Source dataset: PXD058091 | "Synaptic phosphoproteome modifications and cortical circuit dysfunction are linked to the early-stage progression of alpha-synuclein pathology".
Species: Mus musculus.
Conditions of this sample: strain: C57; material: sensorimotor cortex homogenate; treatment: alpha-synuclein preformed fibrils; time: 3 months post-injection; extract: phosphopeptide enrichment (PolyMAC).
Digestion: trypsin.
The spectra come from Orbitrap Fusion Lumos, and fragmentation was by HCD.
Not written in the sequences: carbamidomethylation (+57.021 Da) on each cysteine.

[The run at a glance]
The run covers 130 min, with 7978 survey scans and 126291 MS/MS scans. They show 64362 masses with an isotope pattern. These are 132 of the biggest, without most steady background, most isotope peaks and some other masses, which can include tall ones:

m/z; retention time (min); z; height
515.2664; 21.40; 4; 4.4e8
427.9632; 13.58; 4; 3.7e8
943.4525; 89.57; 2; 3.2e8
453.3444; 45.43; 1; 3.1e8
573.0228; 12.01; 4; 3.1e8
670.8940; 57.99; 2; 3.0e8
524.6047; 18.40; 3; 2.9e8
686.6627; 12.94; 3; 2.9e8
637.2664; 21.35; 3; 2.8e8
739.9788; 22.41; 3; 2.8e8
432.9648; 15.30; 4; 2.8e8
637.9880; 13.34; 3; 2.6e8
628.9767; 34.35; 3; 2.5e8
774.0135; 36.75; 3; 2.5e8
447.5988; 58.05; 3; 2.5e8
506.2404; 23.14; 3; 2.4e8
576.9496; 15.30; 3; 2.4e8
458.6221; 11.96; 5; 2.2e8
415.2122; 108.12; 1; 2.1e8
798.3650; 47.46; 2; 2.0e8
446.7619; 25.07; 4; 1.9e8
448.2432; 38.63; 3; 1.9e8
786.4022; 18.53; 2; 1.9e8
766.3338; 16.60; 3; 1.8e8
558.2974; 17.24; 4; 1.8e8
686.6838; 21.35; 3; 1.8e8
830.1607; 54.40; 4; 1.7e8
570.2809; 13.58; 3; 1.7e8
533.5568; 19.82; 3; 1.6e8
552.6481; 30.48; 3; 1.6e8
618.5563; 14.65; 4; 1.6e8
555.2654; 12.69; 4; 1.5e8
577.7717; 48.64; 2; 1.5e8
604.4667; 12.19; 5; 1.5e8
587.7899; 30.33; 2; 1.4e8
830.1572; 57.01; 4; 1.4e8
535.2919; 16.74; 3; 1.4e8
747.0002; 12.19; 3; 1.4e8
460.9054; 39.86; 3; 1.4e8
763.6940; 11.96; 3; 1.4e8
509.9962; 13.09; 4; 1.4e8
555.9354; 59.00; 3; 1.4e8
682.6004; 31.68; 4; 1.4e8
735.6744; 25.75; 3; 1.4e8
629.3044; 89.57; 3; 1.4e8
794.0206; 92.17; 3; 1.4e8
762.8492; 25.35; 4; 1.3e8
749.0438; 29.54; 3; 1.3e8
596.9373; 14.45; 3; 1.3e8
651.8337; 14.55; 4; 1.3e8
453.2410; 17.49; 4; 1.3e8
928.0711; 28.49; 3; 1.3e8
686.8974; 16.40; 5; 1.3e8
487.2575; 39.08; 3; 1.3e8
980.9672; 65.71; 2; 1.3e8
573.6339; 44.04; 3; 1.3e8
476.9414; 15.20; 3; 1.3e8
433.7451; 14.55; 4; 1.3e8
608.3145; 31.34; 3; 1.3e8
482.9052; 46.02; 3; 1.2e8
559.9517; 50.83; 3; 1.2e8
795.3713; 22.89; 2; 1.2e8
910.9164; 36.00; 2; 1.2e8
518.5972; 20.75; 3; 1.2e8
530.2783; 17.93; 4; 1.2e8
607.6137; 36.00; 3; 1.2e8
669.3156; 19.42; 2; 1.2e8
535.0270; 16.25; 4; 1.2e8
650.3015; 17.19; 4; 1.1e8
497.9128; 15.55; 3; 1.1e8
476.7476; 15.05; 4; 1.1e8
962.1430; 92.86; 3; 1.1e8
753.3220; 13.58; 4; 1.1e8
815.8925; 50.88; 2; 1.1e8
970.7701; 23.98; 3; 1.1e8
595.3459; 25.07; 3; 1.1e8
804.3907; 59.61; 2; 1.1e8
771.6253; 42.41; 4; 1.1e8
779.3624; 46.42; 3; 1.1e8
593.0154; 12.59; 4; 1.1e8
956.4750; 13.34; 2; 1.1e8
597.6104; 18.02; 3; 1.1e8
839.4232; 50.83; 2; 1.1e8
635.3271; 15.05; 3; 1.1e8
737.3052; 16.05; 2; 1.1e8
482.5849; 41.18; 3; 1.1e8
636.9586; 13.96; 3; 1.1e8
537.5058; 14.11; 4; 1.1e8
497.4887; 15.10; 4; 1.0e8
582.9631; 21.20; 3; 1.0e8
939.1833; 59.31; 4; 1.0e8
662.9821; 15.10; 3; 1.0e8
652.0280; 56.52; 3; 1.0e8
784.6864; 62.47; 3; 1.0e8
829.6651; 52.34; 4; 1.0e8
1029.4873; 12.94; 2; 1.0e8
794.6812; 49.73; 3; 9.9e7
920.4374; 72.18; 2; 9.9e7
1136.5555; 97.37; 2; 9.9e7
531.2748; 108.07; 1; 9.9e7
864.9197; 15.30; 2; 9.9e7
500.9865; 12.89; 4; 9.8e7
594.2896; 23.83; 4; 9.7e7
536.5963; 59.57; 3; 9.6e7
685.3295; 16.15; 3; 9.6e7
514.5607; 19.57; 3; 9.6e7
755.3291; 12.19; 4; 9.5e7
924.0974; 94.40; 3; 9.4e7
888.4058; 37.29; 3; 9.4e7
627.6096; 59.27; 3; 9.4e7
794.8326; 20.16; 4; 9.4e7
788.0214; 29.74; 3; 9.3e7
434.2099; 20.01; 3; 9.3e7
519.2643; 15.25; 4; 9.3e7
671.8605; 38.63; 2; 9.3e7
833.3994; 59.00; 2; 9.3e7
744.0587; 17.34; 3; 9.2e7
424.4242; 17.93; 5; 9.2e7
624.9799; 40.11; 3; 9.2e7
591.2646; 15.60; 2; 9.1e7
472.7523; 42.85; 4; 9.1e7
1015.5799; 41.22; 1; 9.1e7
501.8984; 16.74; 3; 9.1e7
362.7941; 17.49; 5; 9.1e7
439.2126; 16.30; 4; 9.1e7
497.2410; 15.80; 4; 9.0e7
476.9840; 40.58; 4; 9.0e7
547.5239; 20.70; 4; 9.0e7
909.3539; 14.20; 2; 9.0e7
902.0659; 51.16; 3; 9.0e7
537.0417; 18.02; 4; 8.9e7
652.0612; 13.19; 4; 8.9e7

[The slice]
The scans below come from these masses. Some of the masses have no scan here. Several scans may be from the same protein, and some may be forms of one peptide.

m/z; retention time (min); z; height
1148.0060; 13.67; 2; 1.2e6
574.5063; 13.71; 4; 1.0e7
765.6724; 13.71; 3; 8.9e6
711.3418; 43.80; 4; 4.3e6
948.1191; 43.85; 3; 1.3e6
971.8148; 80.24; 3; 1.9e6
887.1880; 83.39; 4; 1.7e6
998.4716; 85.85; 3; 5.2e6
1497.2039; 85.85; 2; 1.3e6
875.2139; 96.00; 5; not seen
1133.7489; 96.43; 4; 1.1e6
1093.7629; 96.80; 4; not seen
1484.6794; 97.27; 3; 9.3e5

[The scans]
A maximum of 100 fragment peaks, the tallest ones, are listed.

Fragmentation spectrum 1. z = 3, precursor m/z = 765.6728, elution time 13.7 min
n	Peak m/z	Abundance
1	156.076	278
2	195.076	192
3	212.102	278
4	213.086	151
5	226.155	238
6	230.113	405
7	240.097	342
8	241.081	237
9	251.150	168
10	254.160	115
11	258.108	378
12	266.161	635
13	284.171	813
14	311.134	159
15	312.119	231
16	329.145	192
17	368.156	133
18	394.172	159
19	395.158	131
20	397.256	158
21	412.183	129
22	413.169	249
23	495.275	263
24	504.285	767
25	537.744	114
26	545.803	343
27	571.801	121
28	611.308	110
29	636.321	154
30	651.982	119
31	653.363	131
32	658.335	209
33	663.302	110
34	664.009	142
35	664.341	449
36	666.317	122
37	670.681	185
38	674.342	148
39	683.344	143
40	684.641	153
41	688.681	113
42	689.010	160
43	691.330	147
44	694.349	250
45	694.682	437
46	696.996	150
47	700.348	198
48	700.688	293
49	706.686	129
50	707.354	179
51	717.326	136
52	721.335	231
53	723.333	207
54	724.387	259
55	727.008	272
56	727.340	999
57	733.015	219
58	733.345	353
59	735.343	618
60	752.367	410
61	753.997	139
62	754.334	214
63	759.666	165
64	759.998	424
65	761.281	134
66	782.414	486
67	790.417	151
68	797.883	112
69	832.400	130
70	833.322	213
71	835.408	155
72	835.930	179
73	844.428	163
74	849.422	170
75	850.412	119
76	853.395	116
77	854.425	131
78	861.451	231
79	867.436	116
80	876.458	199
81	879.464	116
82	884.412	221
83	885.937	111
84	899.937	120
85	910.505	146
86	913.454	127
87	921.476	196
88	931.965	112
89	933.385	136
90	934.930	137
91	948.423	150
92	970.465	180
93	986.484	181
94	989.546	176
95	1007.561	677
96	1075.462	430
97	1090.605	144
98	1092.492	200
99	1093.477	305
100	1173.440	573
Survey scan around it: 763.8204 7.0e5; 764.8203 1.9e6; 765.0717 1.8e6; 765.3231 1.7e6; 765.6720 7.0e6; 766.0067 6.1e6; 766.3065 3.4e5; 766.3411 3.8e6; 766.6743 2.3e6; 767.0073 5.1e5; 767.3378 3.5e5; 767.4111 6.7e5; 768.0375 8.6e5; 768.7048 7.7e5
Proposed peptide: QEATPRS[Phospho]PCT[Phospho]PKEQQLHK
Confidence: fairly high, 95%
From: Microtubule-associated protein 1A (Map1a, Q9QYR6)
Fragment matches: PK internal 226.155, a2 230.113, b2-18 240.097, b2-17 241.081, LH internal 251.150, PR internal 254.160, b2 258.108, y2-18 266.161, y2 284.171, b3-18 311.134, b3-17 312.119, b3 329.145, y3 397.256, b4-18 412.183, b4-17 413.169, y8-18^2+ 495.275, y8^2+ 504.285, y9-98^2+ 545.803, b6-17 666.317, y11-98^2+ 674.342, b6 683.344, y11^2+ 723.333, precursor-98^3+ 733.015, precursor-98^3+ isotope 733.345, b7-98 752.367, precursor-18^3+ 759.666, precursor-17^3+ 759.998, y6 782.414, b7-17 833.322, b8-98 849.422, y14-98^2+ 884.412, y7 910.505, y16-98^2+ 970.465, y8-18 989.546, y8 1007.561, y17-17^2+ 1075.462, y9-98 1090.605

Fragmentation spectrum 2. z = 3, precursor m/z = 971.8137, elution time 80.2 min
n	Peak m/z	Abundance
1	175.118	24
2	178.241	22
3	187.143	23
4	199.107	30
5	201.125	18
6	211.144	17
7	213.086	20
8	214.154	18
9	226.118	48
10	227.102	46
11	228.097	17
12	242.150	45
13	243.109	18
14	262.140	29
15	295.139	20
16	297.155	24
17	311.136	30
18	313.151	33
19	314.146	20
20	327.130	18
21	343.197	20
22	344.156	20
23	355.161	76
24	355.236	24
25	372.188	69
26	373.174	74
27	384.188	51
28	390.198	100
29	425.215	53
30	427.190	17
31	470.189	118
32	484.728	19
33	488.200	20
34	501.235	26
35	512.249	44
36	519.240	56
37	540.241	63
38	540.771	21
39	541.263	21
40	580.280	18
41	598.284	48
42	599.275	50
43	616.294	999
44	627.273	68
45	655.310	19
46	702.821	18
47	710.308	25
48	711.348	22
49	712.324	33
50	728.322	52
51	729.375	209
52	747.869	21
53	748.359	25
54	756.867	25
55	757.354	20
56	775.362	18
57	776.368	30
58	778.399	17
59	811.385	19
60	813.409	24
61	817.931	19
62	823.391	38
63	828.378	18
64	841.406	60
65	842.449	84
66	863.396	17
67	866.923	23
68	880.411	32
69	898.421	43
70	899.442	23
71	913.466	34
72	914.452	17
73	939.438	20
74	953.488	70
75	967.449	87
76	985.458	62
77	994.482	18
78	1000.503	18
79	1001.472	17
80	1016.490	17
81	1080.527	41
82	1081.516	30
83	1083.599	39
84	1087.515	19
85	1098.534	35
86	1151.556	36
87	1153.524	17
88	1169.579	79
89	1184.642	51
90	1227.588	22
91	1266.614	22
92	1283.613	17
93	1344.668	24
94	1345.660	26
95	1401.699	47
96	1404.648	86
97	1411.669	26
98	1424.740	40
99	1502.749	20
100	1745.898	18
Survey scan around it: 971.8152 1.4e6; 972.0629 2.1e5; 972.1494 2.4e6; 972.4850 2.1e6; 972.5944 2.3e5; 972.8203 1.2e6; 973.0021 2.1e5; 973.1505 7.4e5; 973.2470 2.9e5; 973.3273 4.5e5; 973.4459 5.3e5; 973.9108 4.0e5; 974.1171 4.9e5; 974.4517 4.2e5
Proposed peptide: SPQAQDTLGSLAGGQTGCTIQLLPEQDK
Confidence: high, 99%
From: Microtubule-associated protein 1A (Map1a, Q9QYR6)
Fragment matches: PE-28 internal 199.107, SL internal 201.125, LP internal 211.144, IQ-28 internal 214.154, PQ internal 226.118, PE internal 227.102, IQ internal 242.150, GGQ internal 243.109, y2 262.140, b3-18 295.139, PQA internal 297.155, b3 313.151, AGGQ internal 314.146, TIQ internal 343.197, GGQT internal 344.156, PEQ internal 355.161, IQL internal 355.236, y3-18 372.188, y3-17 373.174, b4 384.188, y3 390.198, PQAQ internal 425.215, PEQD internal 470.189, y4-18 501.235, b5 512.249, y4 519.240, PQAQD internal 540.241, y5-18 598.284, y5-17 599.275, y5 616.294, b6 627.273, b7-18 710.308, b7 728.322, y6 729.375, a8 813.409, b8-18 823.391, b8 841.406, y7 842.449, b9-18 880.411, b9 898.421, y17-18^2+ 899.442, y8-17 953.488, b10-18 967.449, b10 985.458, b11-18 1080.527, b11-17 1081.516, y9 1083.599, b11 1098.534, b12-18 1151.556, b12 1169.579, y10 1184.642, b14-17 1266.614, b14 1283.613, y11 1344.668, y11 isotope 1345.660, y12 1401.699, b15 1411.669, y13 1502.749

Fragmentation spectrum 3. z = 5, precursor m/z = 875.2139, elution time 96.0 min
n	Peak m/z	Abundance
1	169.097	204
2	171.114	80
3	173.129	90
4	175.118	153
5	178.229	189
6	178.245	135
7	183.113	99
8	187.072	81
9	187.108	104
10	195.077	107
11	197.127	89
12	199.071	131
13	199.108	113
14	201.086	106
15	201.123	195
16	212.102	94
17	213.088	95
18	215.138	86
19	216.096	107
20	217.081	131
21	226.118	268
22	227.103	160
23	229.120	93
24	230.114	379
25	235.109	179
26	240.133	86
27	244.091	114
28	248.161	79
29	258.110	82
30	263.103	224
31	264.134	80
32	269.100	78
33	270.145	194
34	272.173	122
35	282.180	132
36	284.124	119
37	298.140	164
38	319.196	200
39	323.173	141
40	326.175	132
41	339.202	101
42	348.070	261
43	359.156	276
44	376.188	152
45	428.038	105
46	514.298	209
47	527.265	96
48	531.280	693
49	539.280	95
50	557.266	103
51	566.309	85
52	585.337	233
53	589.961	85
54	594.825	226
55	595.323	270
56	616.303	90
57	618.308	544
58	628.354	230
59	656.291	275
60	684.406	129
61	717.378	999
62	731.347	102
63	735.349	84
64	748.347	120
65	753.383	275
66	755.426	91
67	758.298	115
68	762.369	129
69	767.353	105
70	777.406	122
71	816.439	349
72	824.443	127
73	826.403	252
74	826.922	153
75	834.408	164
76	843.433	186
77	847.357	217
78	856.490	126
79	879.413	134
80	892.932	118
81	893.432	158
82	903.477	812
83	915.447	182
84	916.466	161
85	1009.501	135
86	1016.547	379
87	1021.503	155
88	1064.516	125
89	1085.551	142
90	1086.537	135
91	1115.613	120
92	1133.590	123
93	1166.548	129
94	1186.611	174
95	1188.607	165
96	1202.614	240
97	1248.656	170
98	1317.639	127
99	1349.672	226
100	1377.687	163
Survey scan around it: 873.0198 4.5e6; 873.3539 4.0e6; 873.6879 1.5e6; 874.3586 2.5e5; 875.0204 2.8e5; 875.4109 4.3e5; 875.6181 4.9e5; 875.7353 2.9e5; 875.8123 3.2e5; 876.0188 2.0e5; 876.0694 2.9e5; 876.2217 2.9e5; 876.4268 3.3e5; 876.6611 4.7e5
Proposed peptide: TQEPAEPQKDELLGFTDQSFS[Phospho]PEDAESLSVLSVVSPDTAK
Confidence: low, 50%
Other candidates: TQEPAEPQKDELLGFTDQS[Phospho]FSPEDAESLSVLSVVSPDTAK - very low, 15%; TQEPAEPQKDELLGFTDQSFSPEDAES[Phospho]LSVLSVVSPDTAK - very low, 15%; TQEPAEPQKDELLGFTDQSFSPEDAESLS[Phospho]VLSVVSPDTAK - very low, 5%
Localization is not certain.
From: Microtubule-associated protein 1A (Map1a, Q9QYR6)
Fragment matches, assuming the first: y2-17 201.123, b2-18 212.102, b2-17 213.088, b2 230.114, EPA internal 298.140, y3 319.196, b3 359.156, y5 531.280, y6 618.308, b6 656.291, y7 717.378, y8 816.439, b16^2+ 892.932, b16^2+ isotope 893.432, y9 903.477, y18-17^2+ 915.447, b9 1009.501, y10 1016.547, y11 1115.613

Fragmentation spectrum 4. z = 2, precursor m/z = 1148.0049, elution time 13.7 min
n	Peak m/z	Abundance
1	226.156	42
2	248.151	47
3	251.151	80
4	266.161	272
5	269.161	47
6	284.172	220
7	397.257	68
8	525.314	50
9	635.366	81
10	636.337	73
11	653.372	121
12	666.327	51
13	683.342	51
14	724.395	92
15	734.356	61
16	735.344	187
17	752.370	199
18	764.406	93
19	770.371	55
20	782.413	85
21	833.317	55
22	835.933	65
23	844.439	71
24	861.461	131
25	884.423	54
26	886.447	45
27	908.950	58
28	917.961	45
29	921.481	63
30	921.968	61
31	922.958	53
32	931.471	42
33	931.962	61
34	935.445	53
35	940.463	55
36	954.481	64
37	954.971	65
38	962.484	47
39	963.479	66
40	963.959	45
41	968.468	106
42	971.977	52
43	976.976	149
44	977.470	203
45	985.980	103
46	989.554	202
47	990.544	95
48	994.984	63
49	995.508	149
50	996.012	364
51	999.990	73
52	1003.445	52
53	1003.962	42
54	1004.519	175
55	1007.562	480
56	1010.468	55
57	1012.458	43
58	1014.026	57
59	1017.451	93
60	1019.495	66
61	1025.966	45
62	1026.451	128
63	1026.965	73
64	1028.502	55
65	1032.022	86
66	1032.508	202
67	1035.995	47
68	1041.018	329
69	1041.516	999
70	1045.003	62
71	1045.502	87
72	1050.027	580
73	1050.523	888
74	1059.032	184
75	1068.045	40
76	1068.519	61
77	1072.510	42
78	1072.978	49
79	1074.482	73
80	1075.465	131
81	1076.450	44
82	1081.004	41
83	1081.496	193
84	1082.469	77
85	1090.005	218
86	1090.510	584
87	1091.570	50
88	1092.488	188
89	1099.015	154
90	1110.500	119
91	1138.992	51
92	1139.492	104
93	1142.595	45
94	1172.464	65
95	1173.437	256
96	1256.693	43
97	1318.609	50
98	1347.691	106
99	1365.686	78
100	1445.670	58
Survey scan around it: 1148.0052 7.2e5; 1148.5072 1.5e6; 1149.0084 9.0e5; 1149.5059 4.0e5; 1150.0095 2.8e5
Same neutral mass as scan 1, in a different charge state and at about the same time. Recurring here: scan 1's b6, y2, y3, y6 and y8.
Proposed peptide: QEATPRS[Phospho]PCT[Phospho]PKEQQLHK
Confidence: fairly high, 85%
Other candidates: QEAT[Phospho]PRSPCT[Phospho]PKEQQLHK - very low, 10%
Localization is not certain.
From: Microtubule-associated protein 1A (Map1a, Q9QYR6)
Fragment matches, assuming the first: y2-18 266.161, y2 284.172, y3 397.257, y4 525.314, y5 653.372, b6-17 666.327, b6 683.342, PKEQQL internal 724.395, b7-98 752.370, y6-18 764.406, y6 782.413, b7-17 833.317, y14-98^2+ 884.423, y8-18 989.554, y8-17 990.544, y8 1007.562, b17-98^2+ 1025.966, y17-17^2+ 1075.465, precursor-98^2+ 1099.015, precursor-18^2+ 1138.992, precursor-17^2+ 1139.492, y11-98 1347.691, y11 1445.670

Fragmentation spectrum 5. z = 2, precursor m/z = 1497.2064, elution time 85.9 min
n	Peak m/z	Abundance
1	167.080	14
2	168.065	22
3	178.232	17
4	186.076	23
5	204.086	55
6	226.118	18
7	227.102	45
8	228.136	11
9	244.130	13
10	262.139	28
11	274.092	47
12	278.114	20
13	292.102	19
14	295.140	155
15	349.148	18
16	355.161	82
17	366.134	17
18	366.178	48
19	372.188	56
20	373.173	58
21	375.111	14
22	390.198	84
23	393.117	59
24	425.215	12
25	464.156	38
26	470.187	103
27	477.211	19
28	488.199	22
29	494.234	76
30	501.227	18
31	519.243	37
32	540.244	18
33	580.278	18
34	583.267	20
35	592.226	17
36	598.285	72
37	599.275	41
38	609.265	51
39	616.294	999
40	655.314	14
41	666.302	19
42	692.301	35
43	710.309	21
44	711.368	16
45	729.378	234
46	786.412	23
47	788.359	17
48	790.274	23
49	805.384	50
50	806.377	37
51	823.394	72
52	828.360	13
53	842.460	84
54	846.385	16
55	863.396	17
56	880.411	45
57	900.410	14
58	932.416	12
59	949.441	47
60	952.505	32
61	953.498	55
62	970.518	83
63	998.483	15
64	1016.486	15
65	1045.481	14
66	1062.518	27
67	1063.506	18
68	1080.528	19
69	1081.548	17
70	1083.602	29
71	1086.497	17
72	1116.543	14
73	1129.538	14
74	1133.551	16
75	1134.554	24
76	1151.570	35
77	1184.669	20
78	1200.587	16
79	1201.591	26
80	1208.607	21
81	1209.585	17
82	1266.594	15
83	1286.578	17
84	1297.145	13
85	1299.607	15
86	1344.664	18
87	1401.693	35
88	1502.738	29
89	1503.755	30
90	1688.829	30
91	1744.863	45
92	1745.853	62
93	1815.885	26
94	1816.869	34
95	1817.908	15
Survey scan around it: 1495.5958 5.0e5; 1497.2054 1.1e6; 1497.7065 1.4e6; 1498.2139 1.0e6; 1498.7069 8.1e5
Against scan 2, the neutral mass is about 79.98 Da heavier. The peaks in common include that scan's y4, y5, y6, y7, y9, y11, y12 and y13. Moved by the same mass: scan 2's b4 to 464.156.
Proposed peptide: S[Phospho]PQAQDTLGSLAGGQTGCTIQLLPEQDK
Confidence: high, 99%
From: Microtubule-associated protein 1A (Map1a, Q9QYR6)
Fragment matches: b2-98 167.080, PQ internal 226.118, PE internal 227.102, y2-18 244.130, y2 262.139, b3-98 295.140, PEQ internal 355.161, b4-98 366.178, y3-18 372.188, y3-17 373.173, b3-18 375.111, y3 390.198, b3 393.117, PQAQ internal 425.215, b4 464.156, PEQD internal 470.187, b5-98 494.234, y4-18 501.227, y4 519.243, PQAQD internal 540.244, y5-18 598.285, y5-17 599.275, b6-98 609.265, y5 616.294, b7-98 710.309, y6-18 711.368, y6 729.378, b7-18 790.274, b8-98 823.394, y7 842.460, b9-98 880.411, y8-18 952.505, y8-17 953.498, y8 970.518, b11-98 1080.528, y9 1083.602, b12-98 1151.570, y10 1184.669, y23^2+ 1201.591, b13-98 1208.607, y11 1344.664, y12 1401.693, y13 1502.738, y16 1744.863, y16 isotope 1745.853, y17 1815.885

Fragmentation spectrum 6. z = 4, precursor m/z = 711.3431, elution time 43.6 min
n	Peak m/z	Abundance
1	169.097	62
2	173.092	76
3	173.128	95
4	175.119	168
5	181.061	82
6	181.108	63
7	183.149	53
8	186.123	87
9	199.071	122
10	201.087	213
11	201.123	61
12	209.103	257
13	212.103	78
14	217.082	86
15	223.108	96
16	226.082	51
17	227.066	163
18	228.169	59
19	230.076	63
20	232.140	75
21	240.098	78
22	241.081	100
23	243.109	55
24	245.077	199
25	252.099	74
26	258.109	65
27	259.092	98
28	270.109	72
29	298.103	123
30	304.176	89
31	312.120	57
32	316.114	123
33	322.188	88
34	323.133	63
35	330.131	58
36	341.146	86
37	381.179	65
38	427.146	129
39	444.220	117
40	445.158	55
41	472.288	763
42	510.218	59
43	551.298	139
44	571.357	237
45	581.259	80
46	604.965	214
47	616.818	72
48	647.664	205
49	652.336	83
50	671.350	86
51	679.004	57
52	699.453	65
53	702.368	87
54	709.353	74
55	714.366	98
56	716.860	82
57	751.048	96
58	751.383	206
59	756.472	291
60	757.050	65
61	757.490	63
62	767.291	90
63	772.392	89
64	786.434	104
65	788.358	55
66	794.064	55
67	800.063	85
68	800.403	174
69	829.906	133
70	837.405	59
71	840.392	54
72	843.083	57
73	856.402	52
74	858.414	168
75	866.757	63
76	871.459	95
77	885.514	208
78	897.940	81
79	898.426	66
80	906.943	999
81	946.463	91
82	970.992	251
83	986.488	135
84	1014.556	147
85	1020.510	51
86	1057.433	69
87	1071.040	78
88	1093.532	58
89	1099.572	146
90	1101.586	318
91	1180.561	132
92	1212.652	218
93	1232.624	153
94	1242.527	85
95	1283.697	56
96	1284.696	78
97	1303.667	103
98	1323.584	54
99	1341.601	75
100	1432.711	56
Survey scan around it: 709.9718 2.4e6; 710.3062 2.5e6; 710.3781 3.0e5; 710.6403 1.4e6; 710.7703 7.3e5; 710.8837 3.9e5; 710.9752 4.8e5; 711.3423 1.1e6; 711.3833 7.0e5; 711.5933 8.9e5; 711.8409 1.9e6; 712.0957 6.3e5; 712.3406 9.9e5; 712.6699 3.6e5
Proposed peptide: EDAEEQTVKPGPEEAMSEEGKVPLSR
Confidence: high, 99%
From: Microtubule-associated protein 1A (Map1a, Q9QYR6)
Fragment matches: AE-28 internal 173.092, TV-28 internal 173.128, y1 175.119, GK internal 186.123, AE internal 201.087, TV internal 201.123, a2 217.082, b2-18 227.066, VK internal 228.169, EQ-18 internal 240.098, EE-18 internal 241.081, b2 245.077, EQ internal 258.109, EE internal 259.092, b3-18 298.103, AEE-18 internal 312.120, b3 316.114, AEE internal 330.131, PGPE internal 381.179, b4-18 427.146, b4 445.158, y4 472.288, PGPEE internal 510.218, y10^2+ 551.298, y5 571.357, PGPEEA internal 581.259, y17^3+ 604.965, y11^2+ 616.818, y18^3+ 647.664, y12^2+ 652.336, y6 699.453, y20^3+ 714.366, y13^2+ 716.860, y7 756.472, y21^3+ 757.050, y22^3+ 800.063, y22^3+ isotope 800.403, y15^2+ 829.906, y23^3+ 843.083, y16^2+ 858.414, y24^3+ 866.757, y8 885.514, y17-18^2+ 897.940, y17-17^2+ 898.426, y17^2+ 906.943, y18^2+ 970.992, y9 1014.556, y20^2+ 1071.040, y10 1101.586, y11 1232.624, y12 1303.667, y13 1432.711
Likely interfering peptide: NQSFCPTVNLDK, 2+, precursor 711.84. Ions: b2 243.109, y7 786.434, y8 946.463, y9 1093.532, y10 1180.561

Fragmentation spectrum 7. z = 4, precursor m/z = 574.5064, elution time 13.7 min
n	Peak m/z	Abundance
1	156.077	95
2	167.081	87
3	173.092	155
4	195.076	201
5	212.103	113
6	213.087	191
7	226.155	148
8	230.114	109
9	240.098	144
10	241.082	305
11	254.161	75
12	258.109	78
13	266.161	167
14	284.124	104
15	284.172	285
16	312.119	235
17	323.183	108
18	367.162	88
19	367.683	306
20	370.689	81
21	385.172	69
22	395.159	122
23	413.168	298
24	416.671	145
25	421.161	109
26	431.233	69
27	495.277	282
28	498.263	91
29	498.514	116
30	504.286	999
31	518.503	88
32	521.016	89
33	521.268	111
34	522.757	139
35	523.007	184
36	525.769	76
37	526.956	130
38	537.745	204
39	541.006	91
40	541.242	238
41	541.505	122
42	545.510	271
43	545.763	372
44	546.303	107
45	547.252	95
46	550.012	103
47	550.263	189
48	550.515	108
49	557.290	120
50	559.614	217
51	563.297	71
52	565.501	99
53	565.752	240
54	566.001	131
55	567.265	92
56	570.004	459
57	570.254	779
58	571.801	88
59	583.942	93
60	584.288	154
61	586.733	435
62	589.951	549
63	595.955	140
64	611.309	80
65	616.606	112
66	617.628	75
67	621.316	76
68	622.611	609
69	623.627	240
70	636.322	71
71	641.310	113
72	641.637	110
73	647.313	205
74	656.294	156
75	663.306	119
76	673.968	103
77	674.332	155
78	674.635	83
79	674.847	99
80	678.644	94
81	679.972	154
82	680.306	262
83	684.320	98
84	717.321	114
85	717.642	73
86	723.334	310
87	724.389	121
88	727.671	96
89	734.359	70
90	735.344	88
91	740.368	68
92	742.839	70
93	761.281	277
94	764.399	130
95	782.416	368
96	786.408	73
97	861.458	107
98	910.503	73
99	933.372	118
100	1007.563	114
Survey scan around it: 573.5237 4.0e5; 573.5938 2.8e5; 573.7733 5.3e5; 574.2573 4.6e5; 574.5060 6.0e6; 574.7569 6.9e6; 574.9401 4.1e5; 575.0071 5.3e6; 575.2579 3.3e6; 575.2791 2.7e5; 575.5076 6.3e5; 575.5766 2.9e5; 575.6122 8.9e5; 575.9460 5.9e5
The same neutral mass as scan 1, at another charge and at about the same time. Recurring here: scan 1's b2, y2, y6, y7, y8, y8^2+ and y11^2+.
Proposed peptide: QEATPRS[Phospho]PCT[Phospho]PKEQQLHK
Confidence: medium, 70%
Other candidates: QEAT[Phospho]PRS[Phospho]PCTPKEQQLHK - very low, 15%; QEAT[Phospho]PRSPCT[Phospho]PKEQQLHK - very low, 5%
Localization is not certain.
From: Microtubule-associated protein 1A (Map1a, Q9QYR6)
Fragment matches, assuming the first: a2 230.114, b2-18 240.098, b2-17 241.082, b2 258.109, y2-18 266.161, y2 284.172, b3-17 312.119, b4-17 413.168, b7-18^2+ 416.671, PRS[Phospho] internal 421.161, y8-18^2+ 495.277, y8^2+ 504.286, precursor-98^4+ 550.012, precursor-98^4+ isotope 550.263, precursor-98^4+ 2nd isotope 550.515, precursor-18^4+ 570.004, precursor-17^4+ 570.254, y14^3+ 622.611, y15^3+ 656.294, y16^3+ 679.972, y16^3+ isotope 680.306, y11^2+ 723.334, y6-18 764.399, y6 782.416, y7 910.503, y8 1007.563

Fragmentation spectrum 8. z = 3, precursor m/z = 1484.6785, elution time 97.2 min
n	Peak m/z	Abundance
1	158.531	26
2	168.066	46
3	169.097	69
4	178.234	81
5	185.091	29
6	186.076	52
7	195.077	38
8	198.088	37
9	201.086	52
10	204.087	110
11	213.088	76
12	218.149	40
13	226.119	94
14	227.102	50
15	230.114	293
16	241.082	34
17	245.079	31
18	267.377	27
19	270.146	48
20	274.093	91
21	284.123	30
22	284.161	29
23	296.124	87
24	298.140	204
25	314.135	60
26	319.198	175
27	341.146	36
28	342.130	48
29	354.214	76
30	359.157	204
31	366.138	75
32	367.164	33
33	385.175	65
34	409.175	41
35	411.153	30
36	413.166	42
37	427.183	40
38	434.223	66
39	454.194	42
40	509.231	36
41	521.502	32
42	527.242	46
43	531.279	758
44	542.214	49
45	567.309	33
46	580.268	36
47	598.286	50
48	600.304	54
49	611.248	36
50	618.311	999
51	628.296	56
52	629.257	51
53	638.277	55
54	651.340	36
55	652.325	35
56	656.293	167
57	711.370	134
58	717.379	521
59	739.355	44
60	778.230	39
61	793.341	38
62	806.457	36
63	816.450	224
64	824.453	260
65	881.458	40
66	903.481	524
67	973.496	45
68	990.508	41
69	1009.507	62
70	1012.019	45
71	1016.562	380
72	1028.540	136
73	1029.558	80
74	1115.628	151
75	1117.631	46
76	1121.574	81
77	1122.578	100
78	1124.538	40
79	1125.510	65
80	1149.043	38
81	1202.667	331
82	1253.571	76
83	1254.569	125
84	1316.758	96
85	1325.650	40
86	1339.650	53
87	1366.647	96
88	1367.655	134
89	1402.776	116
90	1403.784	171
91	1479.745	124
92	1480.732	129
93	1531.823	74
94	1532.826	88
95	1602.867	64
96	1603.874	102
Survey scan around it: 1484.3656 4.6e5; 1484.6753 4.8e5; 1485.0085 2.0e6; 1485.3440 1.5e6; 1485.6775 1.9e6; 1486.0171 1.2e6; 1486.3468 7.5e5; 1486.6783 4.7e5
Proposed peptide: TQEPAEPQKDELLGFTDQS[Phospho]FS[Phospho]PEDAESLSVLSVVSPDTAK
Confidence: low, 55%
Other candidates: TQEPAEPQKDELLGFT[Phospho]DQSFS[Phospho]PEDAESLSVLSVVSPDTAK - very low, 35%
Localization is not certain.
From: Microtubule-associated protein 1A (Map1a, Q9QYR6)
Fragment matches, assuming the first: PA internal 169.097, SP internal 185.091, AE internal 201.086, b2-17 213.088, y2 218.149, PQ internal 226.119, EP internal 227.102, b2 230.114, DE internal 245.079, VSP internal 284.161, PDT-18 internal 296.124, EPA internal 298.140, PDT internal 314.135, y3 319.198, b3-18 341.146, b3-17 342.130, PQK internal 354.214, b3 359.157, PDTA internal 385.175, PEDA internal 413.166, EPAE internal 427.183, y4 434.223, b5-18 509.231, b5 527.242, y5 531.279, PEDAE internal 542.214, PQKDE internal 598.286, y6-18 600.304, y6 618.311, a6 628.296, b6-18 638.277, b6 656.293, PQKDEL internal 711.370, y7 717.379, y8 816.450, y9 903.481, b9 1009.507, y10 1016.562, y11 1115.628, b10 1124.538, y12 1202.667, b11 1253.571, b22-98^2+ 1254.569, b12 1366.647, b12 isotope 1367.655, y14 1402.776, y14 isotope 1403.784, b13 1479.745, y15 1531.823, y15 isotope 1532.826, y16 1602.867, y16 isotope 1603.874

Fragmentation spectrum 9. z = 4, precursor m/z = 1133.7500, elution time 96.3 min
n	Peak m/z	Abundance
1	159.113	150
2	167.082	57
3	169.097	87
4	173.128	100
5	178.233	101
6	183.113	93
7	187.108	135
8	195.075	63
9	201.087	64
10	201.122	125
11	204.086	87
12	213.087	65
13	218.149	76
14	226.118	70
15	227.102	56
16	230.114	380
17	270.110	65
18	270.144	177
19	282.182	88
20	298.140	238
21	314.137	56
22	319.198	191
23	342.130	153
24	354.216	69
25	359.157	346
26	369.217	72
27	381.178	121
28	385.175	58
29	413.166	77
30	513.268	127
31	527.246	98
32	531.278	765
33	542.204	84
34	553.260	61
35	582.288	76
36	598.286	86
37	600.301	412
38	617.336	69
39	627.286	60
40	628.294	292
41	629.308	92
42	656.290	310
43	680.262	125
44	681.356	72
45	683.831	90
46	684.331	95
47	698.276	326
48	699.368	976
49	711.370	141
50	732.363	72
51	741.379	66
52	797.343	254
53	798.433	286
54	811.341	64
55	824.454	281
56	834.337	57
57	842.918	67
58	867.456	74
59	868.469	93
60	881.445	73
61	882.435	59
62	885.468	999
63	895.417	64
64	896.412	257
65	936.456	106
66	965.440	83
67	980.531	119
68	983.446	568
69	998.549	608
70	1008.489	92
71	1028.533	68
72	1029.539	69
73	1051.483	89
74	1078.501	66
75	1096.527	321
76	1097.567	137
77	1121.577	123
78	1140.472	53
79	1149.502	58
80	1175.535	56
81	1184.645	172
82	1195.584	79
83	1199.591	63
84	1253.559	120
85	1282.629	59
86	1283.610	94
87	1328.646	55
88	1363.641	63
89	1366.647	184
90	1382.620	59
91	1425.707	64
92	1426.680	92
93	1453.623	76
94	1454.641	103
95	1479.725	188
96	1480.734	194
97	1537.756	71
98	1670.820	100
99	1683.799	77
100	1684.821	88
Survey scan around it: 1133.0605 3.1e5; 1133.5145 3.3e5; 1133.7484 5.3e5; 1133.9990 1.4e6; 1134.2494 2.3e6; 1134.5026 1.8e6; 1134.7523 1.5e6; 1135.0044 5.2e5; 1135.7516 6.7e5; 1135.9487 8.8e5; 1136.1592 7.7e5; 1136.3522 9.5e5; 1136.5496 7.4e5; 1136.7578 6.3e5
Proposed peptide: TQEPAEPQKDELLGFTDQS[Phospho]FS[Phospho]PEDAESLSVLSVVS[Phospho]PDTAK
Confidence: very low, 30%
Other candidates: TQEPAEPQKDELLGFTDQSFS[Phospho]PEDAES[Phospho]LSVLSVVS[Phospho]PDTAK - very low, 25%; TQEPAEPQKDELLGFT[Phospho]DQSFS[Phospho]PEDAESLSVLSVVS[Phospho]PDTAK - very low, 20%; TQEPAEPQKDELLGFTDQS[Phospho]FSPEDAES[Phospho]LSVLSVVS[Phospho]PDTAK - very low, 5%
Localization is not certain.
From: Microtubule-associated protein 1A (Map1a, Q9QYR6), if the peptide is right
Fragment matches, assuming the first: SV-28 internal 159.113, PA internal 169.097, SV internal 187.108, AE internal 201.087, y2-17 201.122, b2-17 213.087, y2 218.149, PQ internal 226.118, EP internal 227.102, b2 230.114, EPA internal 298.140, PDT internal 314.137, y3 319.198, b3-17 342.130, PQK internal 354.216, b3 359.157, PDTA internal 385.175, PEDA internal 413.166, y5-18 513.268, b5 527.246, y5 531.278, PQKDE internal 598.286, y6-98 600.301, b11^2+ 627.286, a6 628.294, b6 656.290, y6-18 680.262, b12^2+ 683.831, b12^2+ isotope 684.331, y6 698.276, y7-98 699.368, PQKDEL internal 711.370, y7 797.343, y8-98 798.433, y9-98 885.468, y8 896.412, y9-18 965.440, y9 983.446, y10-98 998.549, y10 1096.527, y12-98 1184.645, y11 1195.584, b11 1253.559, y12 1282.629, b12 1366.647, b13 1479.725, b13 isotope 1480.734

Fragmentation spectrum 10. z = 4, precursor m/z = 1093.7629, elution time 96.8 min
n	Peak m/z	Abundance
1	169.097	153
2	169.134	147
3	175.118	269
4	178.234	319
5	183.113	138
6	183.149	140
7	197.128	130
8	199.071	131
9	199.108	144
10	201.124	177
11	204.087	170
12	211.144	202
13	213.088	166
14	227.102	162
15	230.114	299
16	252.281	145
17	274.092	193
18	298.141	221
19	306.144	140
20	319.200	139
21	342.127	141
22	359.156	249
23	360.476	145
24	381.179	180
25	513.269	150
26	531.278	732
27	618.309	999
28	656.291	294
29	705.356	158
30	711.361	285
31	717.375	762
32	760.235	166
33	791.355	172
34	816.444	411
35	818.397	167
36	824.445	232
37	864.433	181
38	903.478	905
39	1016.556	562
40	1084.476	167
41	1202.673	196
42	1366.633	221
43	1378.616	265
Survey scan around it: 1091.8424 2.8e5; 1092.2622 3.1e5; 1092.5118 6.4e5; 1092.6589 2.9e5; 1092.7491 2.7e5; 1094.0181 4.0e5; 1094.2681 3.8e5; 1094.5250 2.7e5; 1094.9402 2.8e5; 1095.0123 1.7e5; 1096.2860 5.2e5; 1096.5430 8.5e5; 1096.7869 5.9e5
Proposed peptide: TQEPAEPQKDELLGFTDQSFS[Phospho]PEDAESLSVLSVVSPDTAK
Confidence: low, 55%
Other candidates: TQEPAEPQKDELLGFTDQS[Phospho]FSPEDAESLSVLSVVSPDTAK - very low, 15%; TQEPAEPQKDELLGFTDQSFSPEDAES[Phospho]LSVLSVVSPDTAK - very low, 10%; TQEPAEPQKDELLGFT[Phospho]DQSFSPEDAESLSVLSVVSPDTAK - very low, 5%
Localization is not certain.
From: Microtubule-associated protein 1A (Map1a, Q9QYR6)
Fragment matches, assuming the first: PA internal 169.097, EP-28 internal 199.108, y2-17 201.124, b2-17 213.088, EP internal 227.102, b2 230.114, EPA internal 298.141, GFT internal 306.144, y3 319.200, b3-17 342.127, b3 359.156, y5-18 513.269, y5 531.278, y6 618.309, b6 656.291, y7 717.375, y8 816.444, y9 903.478, y10 1016.556, y12 1202.673, b12 1366.633

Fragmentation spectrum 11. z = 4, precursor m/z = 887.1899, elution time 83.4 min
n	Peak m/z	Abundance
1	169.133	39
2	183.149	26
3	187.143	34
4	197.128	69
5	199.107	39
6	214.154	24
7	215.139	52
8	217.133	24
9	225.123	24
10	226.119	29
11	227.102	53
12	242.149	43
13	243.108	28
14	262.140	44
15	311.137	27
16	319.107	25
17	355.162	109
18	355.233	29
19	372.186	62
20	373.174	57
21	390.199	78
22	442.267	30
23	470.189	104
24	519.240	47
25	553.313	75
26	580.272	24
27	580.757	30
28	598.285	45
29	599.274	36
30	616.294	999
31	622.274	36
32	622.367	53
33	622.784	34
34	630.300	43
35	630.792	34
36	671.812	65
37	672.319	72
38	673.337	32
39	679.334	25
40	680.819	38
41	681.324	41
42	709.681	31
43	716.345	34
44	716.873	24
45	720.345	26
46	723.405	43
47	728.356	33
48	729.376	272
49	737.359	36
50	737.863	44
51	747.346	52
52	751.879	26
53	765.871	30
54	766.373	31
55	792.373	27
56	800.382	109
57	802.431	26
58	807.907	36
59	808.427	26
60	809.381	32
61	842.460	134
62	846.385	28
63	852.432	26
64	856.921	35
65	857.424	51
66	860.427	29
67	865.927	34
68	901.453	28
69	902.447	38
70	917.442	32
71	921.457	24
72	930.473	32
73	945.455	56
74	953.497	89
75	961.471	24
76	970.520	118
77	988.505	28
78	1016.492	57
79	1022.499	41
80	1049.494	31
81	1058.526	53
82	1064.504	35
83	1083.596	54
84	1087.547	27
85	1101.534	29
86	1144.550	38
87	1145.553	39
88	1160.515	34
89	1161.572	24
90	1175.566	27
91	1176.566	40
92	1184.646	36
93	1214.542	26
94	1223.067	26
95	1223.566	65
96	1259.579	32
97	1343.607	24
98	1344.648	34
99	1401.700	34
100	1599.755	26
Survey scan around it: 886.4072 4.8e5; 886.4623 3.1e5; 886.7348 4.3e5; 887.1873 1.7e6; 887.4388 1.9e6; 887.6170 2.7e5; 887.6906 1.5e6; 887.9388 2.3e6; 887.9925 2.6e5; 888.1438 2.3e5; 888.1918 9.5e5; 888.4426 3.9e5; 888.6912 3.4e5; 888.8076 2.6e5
Relative to scan 5, the neutral mass is about 552.33 Da heavier. The peaks in common include scan 5's y4, y5, y6, y7, y8, y9, y10 and y12. Moved by the same mass: that scan's b3 to 945.455 (b8 here), b4 to 1016.492 (b9 here).
Proposed peptide: VPLSRS[Phospho]PQAQDTLGSLAGGQTGCTIQLLPEQDK
Confidence: medium, 70%
Other candidates: VPLS[Phospho]RSPQAQDTLGSLAGGQTGCTIQLLPEQDK - very low, 25%
Localization is not certain.
From: Microtubule-associated protein 1A (Map1a, Q9QYR6)
Fragment matches, assuming the first: a2 169.133, TL-28 internal 187.143, b2 197.128, PE-28 internal 199.107, IQ-28 internal 214.154, TL internal 215.139, PQ internal 226.119, PE internal 227.102, IQ internal 242.149, GGQ internal 243.108, y2 262.140, TGC internal 319.107, PEQ internal 355.162, IQL internal 355.233, y3-18 372.186, y3-17 373.174, y3 390.199, PEQD internal 470.189, y4 519.240, y5-18 598.285, y5-17 599.274, y5 616.294, b6-98 622.367, b11^2+ 630.300, b12-18^2+ 671.812, b12-18^2+ isotope 672.319, b12^2+ 680.819, b12^2+ isotope 681.324, b14-98^2+ 716.873, b6 720.345, b13-18^2+ 728.356, y6 729.376, b13^2+ 737.359, b13^2+ isotope 737.863, y13^2+ 751.879, b14^2+ 765.871, b14^2+ isotope 766.373, b15^2+ 809.381, y7 842.460, b16-18^2+ 856.921, b16-17^2+ 857.424, b16^2+ 865.927, b17^2+ 901.453, b8 945.455, y8-17 953.497, y8 970.520, b9 1016.492, b20^2+ 1022.499, b21-17^2+ 1064.504, y9 1083.596, b22^2+ 1101.534, b10 1144.550, b10 isotope 1145.553, y10 1184.646, b24-18^2+ 1223.067, b24-17^2+ 1223.566, b11 1259.579, b12-17 1343.607, y12 1401.700, b15-18 1599.755

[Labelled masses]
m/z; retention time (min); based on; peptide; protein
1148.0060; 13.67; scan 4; QEATPRS[Phospho]PCT[Phospho]PKEQQLHK (site uncertain); Map1a
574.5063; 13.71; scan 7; QEATPRS[Phospho]PCT[Phospho]PKEQQLHK (site uncertain); Map1a
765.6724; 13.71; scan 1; QEATPRS[Phospho]PCT[Phospho]PKEQQLHK; Map1a
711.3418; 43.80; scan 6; EDAEEQTVKPGPEEAMSEEGKVPLSR; Map1a
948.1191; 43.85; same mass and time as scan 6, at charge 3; EDAEEQTVKPGPEEAMSEEGKVPLSR; Map1a
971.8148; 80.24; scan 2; SPQAQDTLGSLAGGQTGCTIQLLPEQDK; Map1a
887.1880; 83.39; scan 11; VPLSRS[Phospho]PQAQDTLGSLAGGQTGCTIQLLPEQDK (site uncertain); Map1a
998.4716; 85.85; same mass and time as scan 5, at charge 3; S[Phospho]PQAQDTLGSLAGGQTGCTIQLLPEQDK; Map1a
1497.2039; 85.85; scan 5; S[Phospho]PQAQDTLGSLAGGQTGCTIQLLPEQDK; Map1a
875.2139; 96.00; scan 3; TQEPAEPQKDELLGFTDQSFS[Phospho]PEDAESLSVLSVVSPDTAK (site uncertain); Map1a
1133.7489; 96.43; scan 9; TQEPAEPQKDELLGFTDQS[Phospho]FS[Phospho]PEDAESLSVLSVVS[Phospho]PDTAK (only a guess); Map1a, if the peptide is right
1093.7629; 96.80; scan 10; TQEPAEPQKDELLGFTDQSFS[Phospho]PEDAESLSVLSVVSPDTAK (site uncertain); Map1a
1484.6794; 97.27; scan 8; TQEPAEPQKDELLGFTDQS[Phospho]FS[Phospho]PEDAESLSVLSVVSPDTAK (site uncertain); Map1a

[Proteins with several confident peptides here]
- Scans 1, 2, 3, 4, 5, 6, 7, 8, 10 and 11: 5 peptides of Microtubule-associated protein 1A (Map1a, Q9QYR6). These scans cover residues 1036-1089 and 1113-1170 of its 2776 residues. Scan 9 may belong here too.